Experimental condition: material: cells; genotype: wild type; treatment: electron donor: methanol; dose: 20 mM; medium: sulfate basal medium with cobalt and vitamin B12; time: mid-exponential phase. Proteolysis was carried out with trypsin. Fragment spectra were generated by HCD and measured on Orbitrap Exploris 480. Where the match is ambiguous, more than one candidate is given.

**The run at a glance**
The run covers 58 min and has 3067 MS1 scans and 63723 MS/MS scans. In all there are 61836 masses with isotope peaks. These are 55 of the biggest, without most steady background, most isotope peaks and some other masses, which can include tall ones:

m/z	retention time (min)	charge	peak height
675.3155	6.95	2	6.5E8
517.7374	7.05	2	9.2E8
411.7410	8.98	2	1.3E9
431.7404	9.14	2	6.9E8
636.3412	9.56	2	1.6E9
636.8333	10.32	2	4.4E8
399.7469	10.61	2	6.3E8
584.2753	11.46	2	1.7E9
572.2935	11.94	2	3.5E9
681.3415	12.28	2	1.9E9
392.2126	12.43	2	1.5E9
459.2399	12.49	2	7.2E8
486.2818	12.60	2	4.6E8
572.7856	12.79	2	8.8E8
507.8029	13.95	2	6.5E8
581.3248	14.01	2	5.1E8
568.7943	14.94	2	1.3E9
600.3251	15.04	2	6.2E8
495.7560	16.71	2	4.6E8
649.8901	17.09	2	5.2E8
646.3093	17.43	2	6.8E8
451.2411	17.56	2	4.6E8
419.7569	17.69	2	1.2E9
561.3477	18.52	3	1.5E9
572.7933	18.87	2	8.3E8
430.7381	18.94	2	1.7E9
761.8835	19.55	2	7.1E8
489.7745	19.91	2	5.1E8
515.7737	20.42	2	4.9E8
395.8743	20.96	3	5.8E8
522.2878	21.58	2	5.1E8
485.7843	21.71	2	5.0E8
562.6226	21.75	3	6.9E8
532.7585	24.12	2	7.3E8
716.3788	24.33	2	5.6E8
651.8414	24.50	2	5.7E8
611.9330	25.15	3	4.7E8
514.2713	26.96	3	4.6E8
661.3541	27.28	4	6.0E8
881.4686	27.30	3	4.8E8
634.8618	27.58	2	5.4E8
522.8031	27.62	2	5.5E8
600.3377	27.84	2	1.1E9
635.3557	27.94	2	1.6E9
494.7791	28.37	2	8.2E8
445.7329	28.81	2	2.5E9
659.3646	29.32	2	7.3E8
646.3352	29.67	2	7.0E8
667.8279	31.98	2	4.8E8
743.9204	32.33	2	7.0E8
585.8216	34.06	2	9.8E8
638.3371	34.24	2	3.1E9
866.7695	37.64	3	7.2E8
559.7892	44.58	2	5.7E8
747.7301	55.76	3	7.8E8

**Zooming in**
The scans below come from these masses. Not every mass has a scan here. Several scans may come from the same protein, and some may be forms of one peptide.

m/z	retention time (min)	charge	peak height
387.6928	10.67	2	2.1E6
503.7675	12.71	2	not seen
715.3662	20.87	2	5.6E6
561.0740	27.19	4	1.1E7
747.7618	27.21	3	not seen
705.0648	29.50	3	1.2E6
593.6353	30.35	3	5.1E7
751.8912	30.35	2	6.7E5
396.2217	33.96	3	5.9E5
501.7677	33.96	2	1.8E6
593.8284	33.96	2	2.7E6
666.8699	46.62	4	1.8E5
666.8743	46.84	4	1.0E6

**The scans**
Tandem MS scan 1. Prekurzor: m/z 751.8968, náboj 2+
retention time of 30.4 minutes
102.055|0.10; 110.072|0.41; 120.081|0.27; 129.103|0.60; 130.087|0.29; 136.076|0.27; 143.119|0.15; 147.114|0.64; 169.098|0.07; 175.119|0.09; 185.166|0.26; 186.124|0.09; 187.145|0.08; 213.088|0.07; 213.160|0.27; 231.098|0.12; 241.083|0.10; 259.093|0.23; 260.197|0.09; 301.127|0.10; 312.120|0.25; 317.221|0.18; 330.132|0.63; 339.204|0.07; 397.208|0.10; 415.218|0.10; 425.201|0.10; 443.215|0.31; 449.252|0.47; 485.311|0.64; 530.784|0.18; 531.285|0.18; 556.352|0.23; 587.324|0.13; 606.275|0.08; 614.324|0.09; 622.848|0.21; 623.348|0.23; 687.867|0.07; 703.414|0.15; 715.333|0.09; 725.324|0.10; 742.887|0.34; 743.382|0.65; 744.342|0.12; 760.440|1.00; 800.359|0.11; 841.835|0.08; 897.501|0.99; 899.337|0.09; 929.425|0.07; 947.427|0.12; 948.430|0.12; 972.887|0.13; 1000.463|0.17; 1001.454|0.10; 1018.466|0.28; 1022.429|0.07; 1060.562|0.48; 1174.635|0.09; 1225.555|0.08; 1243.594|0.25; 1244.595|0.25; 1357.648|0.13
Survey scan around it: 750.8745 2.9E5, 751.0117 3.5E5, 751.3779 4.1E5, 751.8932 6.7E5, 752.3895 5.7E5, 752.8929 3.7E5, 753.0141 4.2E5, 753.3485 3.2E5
Labelled peaks:
147.114 → y1
260.197 → y2
317.221 → y3
485.311 → y5
556.352 → y6
703.414 → y7
760.440 → y8
897.501 → y9
449.252 → y9 2+
1060.562 → y10
530.784 → y10 2+
587.324 → y11 2+
622.848 → y12 2+
259.093 → b2
330.132 → b3
443.215 → b4
606.275 → b5
800.359 → b7
947.427 → b8
1018.466 → b9
1243.594 → b12
129.103 → y1-H2O
130.087 → y1-NH3
614.324 → y12-NH3 2+
241.083 → b2-H2O
312.120 → b3-H2O
425.201 → b4-H2O
725.324 → b6-H2O
929.425 → b8-H2O
1000.463 → b9-H2O
1225.555 → b12-H2O
102.055 → a1
231.098 → a2
415.218 → a4
742.887 → prec-H2O 2+
743.382 → prec-NH3 2+
169.098 → internal AP
339.204 → internal PAGI
110.072 → immonium H
120.081 → immonium F
136.076 → immonium Y
531.285 → y10 2+ iso1
623.348 → y12 2+ iso1
948.430 → b8 iso1
1244.595 → b12 iso1
Top candidate: EEALYHGFAPAGIK
Certainty: strong, 90%
Alternative assignments: n/a
Protein: Bacteriocin (C3Y92_07770, A0A4P6HJ62, Solidesulfovibrio carbinolicus)

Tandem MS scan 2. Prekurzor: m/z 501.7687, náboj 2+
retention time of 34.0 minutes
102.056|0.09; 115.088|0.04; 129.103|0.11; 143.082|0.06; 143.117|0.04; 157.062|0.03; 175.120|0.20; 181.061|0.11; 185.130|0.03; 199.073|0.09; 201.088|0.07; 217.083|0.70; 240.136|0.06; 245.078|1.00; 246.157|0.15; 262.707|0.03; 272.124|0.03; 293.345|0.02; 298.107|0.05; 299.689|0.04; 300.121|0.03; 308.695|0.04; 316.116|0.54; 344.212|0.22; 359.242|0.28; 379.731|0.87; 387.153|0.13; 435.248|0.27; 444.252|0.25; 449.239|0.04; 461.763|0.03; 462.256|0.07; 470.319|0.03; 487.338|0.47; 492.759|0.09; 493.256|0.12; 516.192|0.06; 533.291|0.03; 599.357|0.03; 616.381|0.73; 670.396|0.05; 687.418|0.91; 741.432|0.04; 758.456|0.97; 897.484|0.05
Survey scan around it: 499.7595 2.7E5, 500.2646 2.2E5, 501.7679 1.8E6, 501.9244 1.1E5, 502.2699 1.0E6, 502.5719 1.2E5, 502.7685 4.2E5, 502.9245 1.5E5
Labelled peaks:
175.120 → y1
246.157 → y2
359.242 → y3
487.338 → y4
616.381 → y5
308.695 → y5 2+
687.418 → y6
344.212 → y6 2+
758.456 → y7
379.731 → y7 2+
444.252 → y8 2+
245.078 → b2
316.116 → b3
387.153 → b4
516.192 → b5
599.357 → y5-NH3
299.689 → y5-H2O 2+
670.396 → y6-NH3
741.432 → y7-NH3
435.248 → y8-H2O 2+
298.107 → b3-H2O
217.083 → a2
492.759 → prec-H2O 2+
493.256 → prec-NH3 2+
115.088 → internal AA-CO
143.082 → internal AA
185.130 → internal LA
201.088 → internal EA
272.124 → internal EAA
102.056 → immonium E
Top candidate: DEAAEKLAR
Certainty: very strong, 99%
Alternative assignments: n/a
Protein: Bacteriocin (C3Y92_07770, A0A4P6HJ62, Solidesulfovibrio carbinolicus)

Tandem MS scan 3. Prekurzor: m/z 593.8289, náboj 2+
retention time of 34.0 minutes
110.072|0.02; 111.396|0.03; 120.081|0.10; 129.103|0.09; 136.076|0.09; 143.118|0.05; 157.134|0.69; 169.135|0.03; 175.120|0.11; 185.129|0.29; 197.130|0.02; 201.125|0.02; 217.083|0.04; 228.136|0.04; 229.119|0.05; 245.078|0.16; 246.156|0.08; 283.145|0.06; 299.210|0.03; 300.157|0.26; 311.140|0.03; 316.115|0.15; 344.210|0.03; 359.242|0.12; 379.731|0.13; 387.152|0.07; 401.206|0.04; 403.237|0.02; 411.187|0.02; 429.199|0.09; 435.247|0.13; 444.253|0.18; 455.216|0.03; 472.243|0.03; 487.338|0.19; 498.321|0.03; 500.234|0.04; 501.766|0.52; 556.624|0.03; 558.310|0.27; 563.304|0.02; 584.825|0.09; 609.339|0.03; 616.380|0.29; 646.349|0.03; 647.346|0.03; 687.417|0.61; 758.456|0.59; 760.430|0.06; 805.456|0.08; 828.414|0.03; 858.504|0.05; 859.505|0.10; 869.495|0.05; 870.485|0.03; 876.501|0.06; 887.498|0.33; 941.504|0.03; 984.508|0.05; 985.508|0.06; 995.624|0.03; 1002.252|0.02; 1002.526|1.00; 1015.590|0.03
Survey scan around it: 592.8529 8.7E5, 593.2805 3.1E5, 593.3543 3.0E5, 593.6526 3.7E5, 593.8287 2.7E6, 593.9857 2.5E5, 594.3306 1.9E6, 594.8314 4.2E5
Compared with scan 2, the neutral mass is about 184.12 Da heavier. The two peak together, so the shorter may have broken off the longer in the ion source. The peaks in common include scan 2's y3, y4, y5, y6, y6 2+, y7, y7 2+ and y8 2+. Moved by the same mass: scan 2's b2 to 429.199 (b4 here), b3 to 500.234 (b5 here).
Labelled peaks:
175.120 → y1
246.156 → y2
359.242 → y3
487.338 → y4
616.380 → y5
687.417 → y6
344.210 → y6 2+
758.456 → y7
379.731 → y7 2+
887.498 → y8
444.253 → y8 2+
1002.526 → y9
501.766 → y9 2+
558.310 → y10 2+
185.129 → b2
300.157 → b3
429.199 → b4
500.234 → b5
828.414 → b8
941.504 → b9
869.495 → y8-H2O
435.247 → y8-H2O 2+
984.508 → y9-H2O
985.508 → y9-NH3
411.187 → b4-H2O
157.134 → a2
401.206 → a4
472.243 → a5
584.825 → prec-H2O 2+
201.125 → internal LD-CO
217.083 → internal DE-CO
229.119 → internal LD
245.078 → internal DE
316.115 → internal DEA
387.152 → internal DEAA
Top candidate: ALDEAAEKLAR
Certainty: very strong, 99%
Alternative assignments: n/a
Protein: Bacteriocin (C3Y92_07770, A0A4P6HJ62, Solidesulfovibrio carbinolicus)

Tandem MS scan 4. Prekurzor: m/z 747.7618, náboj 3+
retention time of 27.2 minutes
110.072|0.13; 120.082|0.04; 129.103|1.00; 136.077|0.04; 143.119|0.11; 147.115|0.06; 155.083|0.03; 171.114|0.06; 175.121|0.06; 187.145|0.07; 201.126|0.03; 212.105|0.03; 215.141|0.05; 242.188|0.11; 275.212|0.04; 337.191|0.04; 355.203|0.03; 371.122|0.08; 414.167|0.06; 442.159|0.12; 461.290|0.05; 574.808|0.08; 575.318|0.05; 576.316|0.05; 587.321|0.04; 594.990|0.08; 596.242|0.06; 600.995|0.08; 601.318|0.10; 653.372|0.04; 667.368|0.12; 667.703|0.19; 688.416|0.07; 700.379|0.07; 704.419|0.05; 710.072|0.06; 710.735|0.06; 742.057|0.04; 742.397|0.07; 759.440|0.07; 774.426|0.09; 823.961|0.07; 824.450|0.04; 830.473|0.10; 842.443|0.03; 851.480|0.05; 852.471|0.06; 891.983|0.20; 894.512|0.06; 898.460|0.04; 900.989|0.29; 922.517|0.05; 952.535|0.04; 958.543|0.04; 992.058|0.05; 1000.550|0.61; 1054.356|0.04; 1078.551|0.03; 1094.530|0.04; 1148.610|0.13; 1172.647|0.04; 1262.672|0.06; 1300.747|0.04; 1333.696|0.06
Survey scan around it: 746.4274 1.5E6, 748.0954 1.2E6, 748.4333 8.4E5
Labelled peaks:
147.115 → y1
275.212 → y2
688.416 → y7
759.440 → y8
830.473 → y9
958.543 → y10
1172.647 → y12
1300.747 → y13
894.512 → y17 2+
1000.550 → y19 2+
667.368 → y19 3+
710.072 → y20 3+
242.188 → b2
129.103 → y1-H2O
742.397 → y8-NH3
992.058 → y19-NH3 2+
120.082 → immonium F
667.703 → y19 3+ iso1
Top candidate: IKPDLQFVKDVQAAGGEAVKK
Certainty: strong, 90%
Alternative assignments: n/a
Protein: Heterodisulfide reductase subunit E (C3Y92_17690, A0A4P6HNY6, Solidesulfovibrio carbinolicus)

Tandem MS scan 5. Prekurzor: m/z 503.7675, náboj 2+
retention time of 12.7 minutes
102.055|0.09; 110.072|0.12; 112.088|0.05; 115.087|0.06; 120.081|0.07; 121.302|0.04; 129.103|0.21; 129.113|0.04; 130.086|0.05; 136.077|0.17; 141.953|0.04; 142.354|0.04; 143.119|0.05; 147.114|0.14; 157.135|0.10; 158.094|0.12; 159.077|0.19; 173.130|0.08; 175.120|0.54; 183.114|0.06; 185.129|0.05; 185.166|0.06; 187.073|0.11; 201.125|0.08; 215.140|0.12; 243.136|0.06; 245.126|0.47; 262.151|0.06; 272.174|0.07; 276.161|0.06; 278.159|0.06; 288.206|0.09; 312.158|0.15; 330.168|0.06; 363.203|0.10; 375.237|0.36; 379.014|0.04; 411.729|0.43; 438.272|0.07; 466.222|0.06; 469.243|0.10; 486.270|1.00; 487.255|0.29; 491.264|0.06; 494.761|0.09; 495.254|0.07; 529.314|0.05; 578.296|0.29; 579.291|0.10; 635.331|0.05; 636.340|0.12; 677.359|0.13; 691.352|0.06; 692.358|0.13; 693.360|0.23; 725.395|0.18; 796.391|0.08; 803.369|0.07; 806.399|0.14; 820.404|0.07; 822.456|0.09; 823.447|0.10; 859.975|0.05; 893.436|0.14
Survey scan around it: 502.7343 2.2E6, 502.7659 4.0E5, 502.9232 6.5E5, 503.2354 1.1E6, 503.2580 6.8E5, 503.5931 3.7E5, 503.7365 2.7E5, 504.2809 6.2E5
Labelled peaks:
175.120 → y1
491.264 → y4
578.296 → y5
677.359 → y6
806.399 → y7
893.436 → y8
201.125 → b2
330.168 → b3
158.094 → y1-NH3
183.114 → b2-H2O
312.158 → b3-H2O
173.130 → a2
494.761 → prec-H2O 2+
495.254 → prec-NH3 2+
102.055 → immonium E
112.088 → immonium R-NH3
129.113 → immonium R
Top candidate: LSEVSSQTR
Certainty: very strong, 99%
Alternative assignments: n/a
Protein: Bacteriocin (C3Y92_07770, A0A4P6HJ62, Solidesulfovibrio carbinolicus)

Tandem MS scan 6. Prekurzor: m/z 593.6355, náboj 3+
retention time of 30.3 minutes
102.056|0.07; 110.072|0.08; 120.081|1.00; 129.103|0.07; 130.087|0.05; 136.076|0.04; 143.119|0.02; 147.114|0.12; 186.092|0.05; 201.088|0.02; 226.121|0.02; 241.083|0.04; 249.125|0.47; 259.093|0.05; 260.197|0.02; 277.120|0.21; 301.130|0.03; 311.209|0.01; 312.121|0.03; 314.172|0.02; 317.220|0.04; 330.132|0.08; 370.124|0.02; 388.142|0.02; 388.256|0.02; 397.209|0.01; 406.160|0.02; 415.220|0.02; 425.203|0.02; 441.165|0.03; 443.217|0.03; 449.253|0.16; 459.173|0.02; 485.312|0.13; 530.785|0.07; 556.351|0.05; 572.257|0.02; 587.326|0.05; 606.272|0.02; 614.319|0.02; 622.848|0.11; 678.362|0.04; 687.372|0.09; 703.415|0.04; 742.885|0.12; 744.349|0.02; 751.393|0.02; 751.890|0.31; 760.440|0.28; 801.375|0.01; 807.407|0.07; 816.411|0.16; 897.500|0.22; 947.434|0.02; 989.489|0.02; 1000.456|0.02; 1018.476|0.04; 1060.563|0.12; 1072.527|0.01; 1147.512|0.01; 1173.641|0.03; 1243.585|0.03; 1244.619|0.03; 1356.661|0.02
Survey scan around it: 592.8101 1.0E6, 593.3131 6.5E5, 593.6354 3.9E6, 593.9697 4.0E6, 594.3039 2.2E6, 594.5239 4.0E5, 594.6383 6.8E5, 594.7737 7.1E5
Relative to scan 1, this peptide measures about 276.11 Da heavier. The two peak together, so the shorter may have broken off the longer in the ion source. The peaks in common include that scan's y7, y8, y9, y9 2+, y10, y10 2+, y11 2+ and y12 2+.
Labelled peaks:
147.114 → y1
260.197 → y2
317.220 → y3
388.256 → y4
485.312 → y5
556.351 → y6
703.415 → y7
760.440 → y8
897.500 → y9
449.253 → y9 2+
1060.563 → y10
530.785 → y10 2+
1173.641 → y11
587.326 → y11 2+
622.848 → y12 2+
687.372 → y13 2+
751.890 → y14 2+
816.411 → y15 2+
277.120 → b2
406.160 → b3
129.103 → y1-H2O
130.087 → y1-NH3
678.362 → y13-H2O 2+
742.885 → y14-H2O 2+
807.407 → y15-H2O 2+
249.125 → a2
201.088 → internal EA
226.121 → internal PAG
241.083 → internal EE-H2O
259.093 → internal EE
301.130 → internal YH
312.121 → internal EEA-H2O
314.172 → internal EAL
330.132 → internal EEA
443.217 → internal EEAL
459.173 → internal EEEA
102.056 → immonium E
110.072 → immonium H
120.081 → immonium F
136.076 → immonium Y
Top candidate: FEEEALYHGFAPAGIK
Certainty: very strong, 99%
Alternative assignments: n/a
Protein: Bacteriocin (C3Y92_07770, A0A4P6HJ62, Solidesulfovibrio carbinolicus)

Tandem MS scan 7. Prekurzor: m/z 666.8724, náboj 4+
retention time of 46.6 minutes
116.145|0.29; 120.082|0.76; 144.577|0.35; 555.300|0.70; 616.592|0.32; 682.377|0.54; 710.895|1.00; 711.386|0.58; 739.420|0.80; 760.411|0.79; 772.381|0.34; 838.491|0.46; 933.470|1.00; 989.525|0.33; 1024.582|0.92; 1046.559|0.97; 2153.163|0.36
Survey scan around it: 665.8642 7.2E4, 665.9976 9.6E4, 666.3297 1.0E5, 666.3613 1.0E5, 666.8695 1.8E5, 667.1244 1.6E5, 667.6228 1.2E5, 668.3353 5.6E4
Labelled peaks:
555.300 → y5
739.420 → y7
838.491 → y8
1024.582 → y9
682.377 → y12 2+
710.895 → y13 2+
760.411 → y14 2+
933.470 → b9
1046.559 → b10
Top candidate: KTSVEGPYALVVGPELWVALSGHVR
Certainty: strong, 90%
Alternative assignments: n/a
Protein: Bacteriocin (C3Y92_07770, A0A4P6HJ62, Solidesulfovibrio carbinolicus)

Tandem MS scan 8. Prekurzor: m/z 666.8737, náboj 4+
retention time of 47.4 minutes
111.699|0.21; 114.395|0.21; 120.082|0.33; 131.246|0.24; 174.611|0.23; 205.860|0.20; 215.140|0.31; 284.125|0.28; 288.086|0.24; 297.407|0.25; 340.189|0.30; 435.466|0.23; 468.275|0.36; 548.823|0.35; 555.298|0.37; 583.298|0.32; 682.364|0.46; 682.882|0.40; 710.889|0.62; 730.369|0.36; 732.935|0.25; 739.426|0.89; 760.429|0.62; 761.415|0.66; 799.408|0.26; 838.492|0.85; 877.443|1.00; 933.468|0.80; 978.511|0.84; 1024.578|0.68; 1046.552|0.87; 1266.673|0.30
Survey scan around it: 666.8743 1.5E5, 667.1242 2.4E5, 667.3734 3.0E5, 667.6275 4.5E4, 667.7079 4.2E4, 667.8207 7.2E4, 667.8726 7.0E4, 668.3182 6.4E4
The same precursor as scan 7. Recurring here: that scan's b10, y5, y7, y8, y9, y12 2+, y13 2+ and y14 2+.
Labelled peaks:
468.275 → y4
555.298 → y5
739.426 → y7
838.492 → y8
1024.578 → y9
1266.673 → y11
682.364 → y12 2+
710.889 → y13 2+
760.429 → y14 2+
933.468 → b9
1046.552 → b10
284.125 → internal EGP
340.189 → internal PEL
Top candidate: KTSVEGPYALVVGPELWVALSGHVR
Certainty: strong, 90%
Alternative assignments: n/a
Protein: Bacteriocin (C3Y92_07770, A0A4P6HJ62, Solidesulfovibrio carbinolicus)

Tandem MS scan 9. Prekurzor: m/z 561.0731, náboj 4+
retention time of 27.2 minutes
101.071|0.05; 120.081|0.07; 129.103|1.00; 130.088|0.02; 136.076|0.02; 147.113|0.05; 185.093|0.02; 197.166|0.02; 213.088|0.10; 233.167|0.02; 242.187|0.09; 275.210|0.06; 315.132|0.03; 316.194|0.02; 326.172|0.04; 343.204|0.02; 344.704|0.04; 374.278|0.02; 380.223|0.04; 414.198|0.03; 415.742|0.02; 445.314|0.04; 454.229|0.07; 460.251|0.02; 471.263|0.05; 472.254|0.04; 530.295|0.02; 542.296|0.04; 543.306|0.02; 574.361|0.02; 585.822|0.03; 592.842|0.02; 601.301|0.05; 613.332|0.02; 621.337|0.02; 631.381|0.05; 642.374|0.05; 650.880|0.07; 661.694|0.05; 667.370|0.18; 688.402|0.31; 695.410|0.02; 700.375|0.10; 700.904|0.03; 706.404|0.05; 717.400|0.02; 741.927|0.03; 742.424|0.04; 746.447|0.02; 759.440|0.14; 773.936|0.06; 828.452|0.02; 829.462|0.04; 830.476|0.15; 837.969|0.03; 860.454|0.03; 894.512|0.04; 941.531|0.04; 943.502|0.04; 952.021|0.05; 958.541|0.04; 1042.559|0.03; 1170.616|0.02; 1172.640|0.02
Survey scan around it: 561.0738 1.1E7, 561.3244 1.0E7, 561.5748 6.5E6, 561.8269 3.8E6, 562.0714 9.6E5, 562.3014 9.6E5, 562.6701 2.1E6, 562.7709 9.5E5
The same neutral mass as scan 4, in a different charge state and at about the same time. Recurring here: scan 4's y2, y7, y8, y9, y10, y12, y17 2+ and y19 3+.
Labelled peaks:
147.113 → y1
275.210 → y2
374.278 → y3
445.314 → y4
574.361 → y5
631.381 → y6
316.194 → y6 2+
688.402 → y7
344.704 → y7 2+
759.440 → y8
380.223 → y8 2+
830.476 → y9
415.742 → y9 2+
958.541 → y10
1172.640 → y12
773.936 → y15 2+
837.969 → y16 2+
894.512 → y17 2+
952.021 → y18 2+
667.370 → y19 3+
242.187 → b2
695.410 → b6
592.842 → b10 2+
642.374 → b11 2+
706.404 → b12 2+
741.927 → b13 2+
129.103 → y1-H2O
130.088 → y1-NH3
829.462 → y16-NH3 2+
943.502 → y18-NH3 2+
185.093 → internal PD-CO
213.088 → internal PD
315.132 → internal AGGE
326.172 → internal PDL
414.198 → internal DVQA
454.229 → internal PDLQ
601.301 → internal PDLQF
101.071 → immonium Q
120.081 → immonium F
742.424 → b13 2+ iso1
Top candidate: IKPDLQFVKDVQAAGGEAVKK
Certainty: very strong, 99%
Alternative assignments: n/a
Protein: Heterodisulfide reductase subunit E (C3Y92_17690, A0A4P6HNY6, Solidesulfovibrio carbinolicus)

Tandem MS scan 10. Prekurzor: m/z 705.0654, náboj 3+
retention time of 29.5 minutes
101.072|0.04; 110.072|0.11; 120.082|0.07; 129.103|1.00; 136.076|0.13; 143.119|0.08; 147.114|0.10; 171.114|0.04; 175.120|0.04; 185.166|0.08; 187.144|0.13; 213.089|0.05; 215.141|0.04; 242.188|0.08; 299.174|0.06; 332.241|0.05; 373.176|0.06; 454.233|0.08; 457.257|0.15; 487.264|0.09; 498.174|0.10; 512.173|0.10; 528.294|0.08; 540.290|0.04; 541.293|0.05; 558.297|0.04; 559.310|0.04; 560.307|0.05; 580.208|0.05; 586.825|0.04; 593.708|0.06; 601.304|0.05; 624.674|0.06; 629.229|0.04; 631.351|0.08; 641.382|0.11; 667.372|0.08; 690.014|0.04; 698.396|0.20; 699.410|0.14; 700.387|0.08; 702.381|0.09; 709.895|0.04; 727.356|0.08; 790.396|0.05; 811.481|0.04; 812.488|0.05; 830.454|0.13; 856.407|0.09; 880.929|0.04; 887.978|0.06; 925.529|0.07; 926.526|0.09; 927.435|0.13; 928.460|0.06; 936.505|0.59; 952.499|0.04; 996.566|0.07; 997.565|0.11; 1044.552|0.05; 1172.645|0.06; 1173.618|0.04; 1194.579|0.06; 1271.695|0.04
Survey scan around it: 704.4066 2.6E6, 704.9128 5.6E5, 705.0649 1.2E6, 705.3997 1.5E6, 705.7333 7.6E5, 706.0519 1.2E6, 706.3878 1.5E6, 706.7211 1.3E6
Against scan 9, this peptide measures about 128.09 Da lighter. Recurring here: scan 9's b2 and y1. Shifted by that mass, divided by the ion's charge: that scan's y7 to 560.307 (y6 here), y8 to 631.351 (y7 here), y9 to 702.381 (y8 here), y12 to 1044.552 (y11 here), y15 2+ to 709.895 (y14 2+ here).
Labelled peaks:
147.114 → y1
560.307 → y6
631.351 → y7
702.381 → y8
1044.552 → y11
1172.645 → y12
586.825 → y12 2+
1271.695 → y13
709.895 → y14 2+
830.454 → y16 2+
887.978 → y17 2+
936.505 → y18 2+
624.674 → y18 3+
667.372 → y19 3+
242.188 → b2
129.103 → y1-H2O
299.174 → internal VQA
454.233 → internal PDLQ
601.304 → internal PDLQF
101.072 → immonium Q
120.082 → immonium F
Top candidate: IKPDLQFVKDVQAAGGEAVK
Certainty: very strong, 99%
Alternative assignments: n/a
Protein: Heterodisulfide reductase subunit E (C3Y92_17690, A0A4P6HNY6, Solidesulfovibrio carbinolicus)

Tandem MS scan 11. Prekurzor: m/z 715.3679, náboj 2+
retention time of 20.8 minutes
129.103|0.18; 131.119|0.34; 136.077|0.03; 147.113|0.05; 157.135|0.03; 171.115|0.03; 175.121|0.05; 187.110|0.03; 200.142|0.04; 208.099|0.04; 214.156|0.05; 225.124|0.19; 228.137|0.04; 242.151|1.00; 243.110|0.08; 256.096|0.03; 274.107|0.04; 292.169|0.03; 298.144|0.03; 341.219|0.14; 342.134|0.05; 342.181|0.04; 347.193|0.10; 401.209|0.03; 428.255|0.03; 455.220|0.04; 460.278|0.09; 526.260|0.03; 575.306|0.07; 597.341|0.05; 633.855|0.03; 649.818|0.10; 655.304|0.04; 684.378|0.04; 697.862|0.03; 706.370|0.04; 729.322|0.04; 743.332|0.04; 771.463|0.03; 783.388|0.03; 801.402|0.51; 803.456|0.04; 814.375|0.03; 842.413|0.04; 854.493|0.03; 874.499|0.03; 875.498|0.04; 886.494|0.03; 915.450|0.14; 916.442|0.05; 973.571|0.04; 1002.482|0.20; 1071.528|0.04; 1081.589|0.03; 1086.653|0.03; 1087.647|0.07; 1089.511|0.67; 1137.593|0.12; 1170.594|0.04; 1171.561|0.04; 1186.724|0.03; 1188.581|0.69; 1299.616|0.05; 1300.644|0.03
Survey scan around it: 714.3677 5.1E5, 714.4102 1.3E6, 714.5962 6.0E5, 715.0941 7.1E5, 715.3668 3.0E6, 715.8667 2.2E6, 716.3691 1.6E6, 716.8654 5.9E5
Labelled peaks:
147.113 → y1
347.193 → y3
460.278 → y4
575.306 → y5
801.402 → y7
401.209 → y7 2+
915.450 → y8
1002.482 → y9
1089.511 → y10
1188.581 → y11
242.151 → b2
341.219 → b3
428.255 → b4
129.103 → y1-H2O
783.388 → y7-H2O
1171.561 → y11-NH3
1299.616 → y12-NH3
649.818 → y12-H2O 2+
225.124 → b2-NH3
214.156 → a2
706.370 → prec-H2O 2+
187.110 → internal VS
200.142 → internal QV-CO
228.137 → internal QV
342.134 → internal PED
Top candidate: LQVSSNPEDIAEK
Certainty: very strong, 99%
Alternative assignments: n/a
Protein: Bacteriocin (C3Y92_07770, A0A4P6HJ62, Solidesulfovibrio carbinolicus)

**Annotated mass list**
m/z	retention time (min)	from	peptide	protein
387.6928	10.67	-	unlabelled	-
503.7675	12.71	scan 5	LSEVSSQTR	Bacteriocin (A0A4P6HJ62)
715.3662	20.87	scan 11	LQVSSNPEDIAEK	Bacteriocin (A0A4P6HJ62)
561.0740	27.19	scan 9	IKPDLQFVKDVQAAGGEAVKK	Heterodisulfide reductase subunit E (A0A4P6HNY6)
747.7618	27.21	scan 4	IKPDLQFVKDVQAAGGEAVKK	Heterodisulfide reductase subunit E (A0A4P6HNY6)
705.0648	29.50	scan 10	IKPDLQFVKDVQAAGGEAVK	Heterodisulfide reductase subunit E (A0A4P6HNY6)
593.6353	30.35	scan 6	FEEEALYHGFAPAGIK	Bacteriocin (A0A4P6HJ62)
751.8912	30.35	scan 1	EEALYHGFAPAGIK	Bacteriocin (A0A4P6HJ62)
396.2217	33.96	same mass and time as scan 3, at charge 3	ALDEAAEKLAR	Bacteriocin (A0A4P6HJ62)
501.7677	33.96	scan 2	DEAAEKLAR	Bacteriocin (A0A4P6HJ62)
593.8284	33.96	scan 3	ALDEAAEKLAR	Bacteriocin (A0A4P6HJ62)
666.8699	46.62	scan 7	KTSVEGPYALVVGPELWVALSGHVR	Bacteriocin (A0A4P6HJ62)
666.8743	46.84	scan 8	KTSVEGPYALVVGPELWVALSGHVR	Bacteriocin (A0A4P6HJ62)

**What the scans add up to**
- Scans 1, 2, 3, 5, 6, 7, 8 and 11: 7 peptides of Bacteriocin (C3Y92_07770, A0A4P6HJ62, Solidesulfovibrio carbinolicus). These scans cover residues 104-130, 132-153 and 163-187 of its 268 residues.
- Scans 4, 9 and 10: 2 peptides of Heterodisulfide reductase subunit E (C3Y92_17690, A0A4P6HNY6, Solidesulfovibrio carbinolicus). These scans cover residues 7-27 of its 399 residues.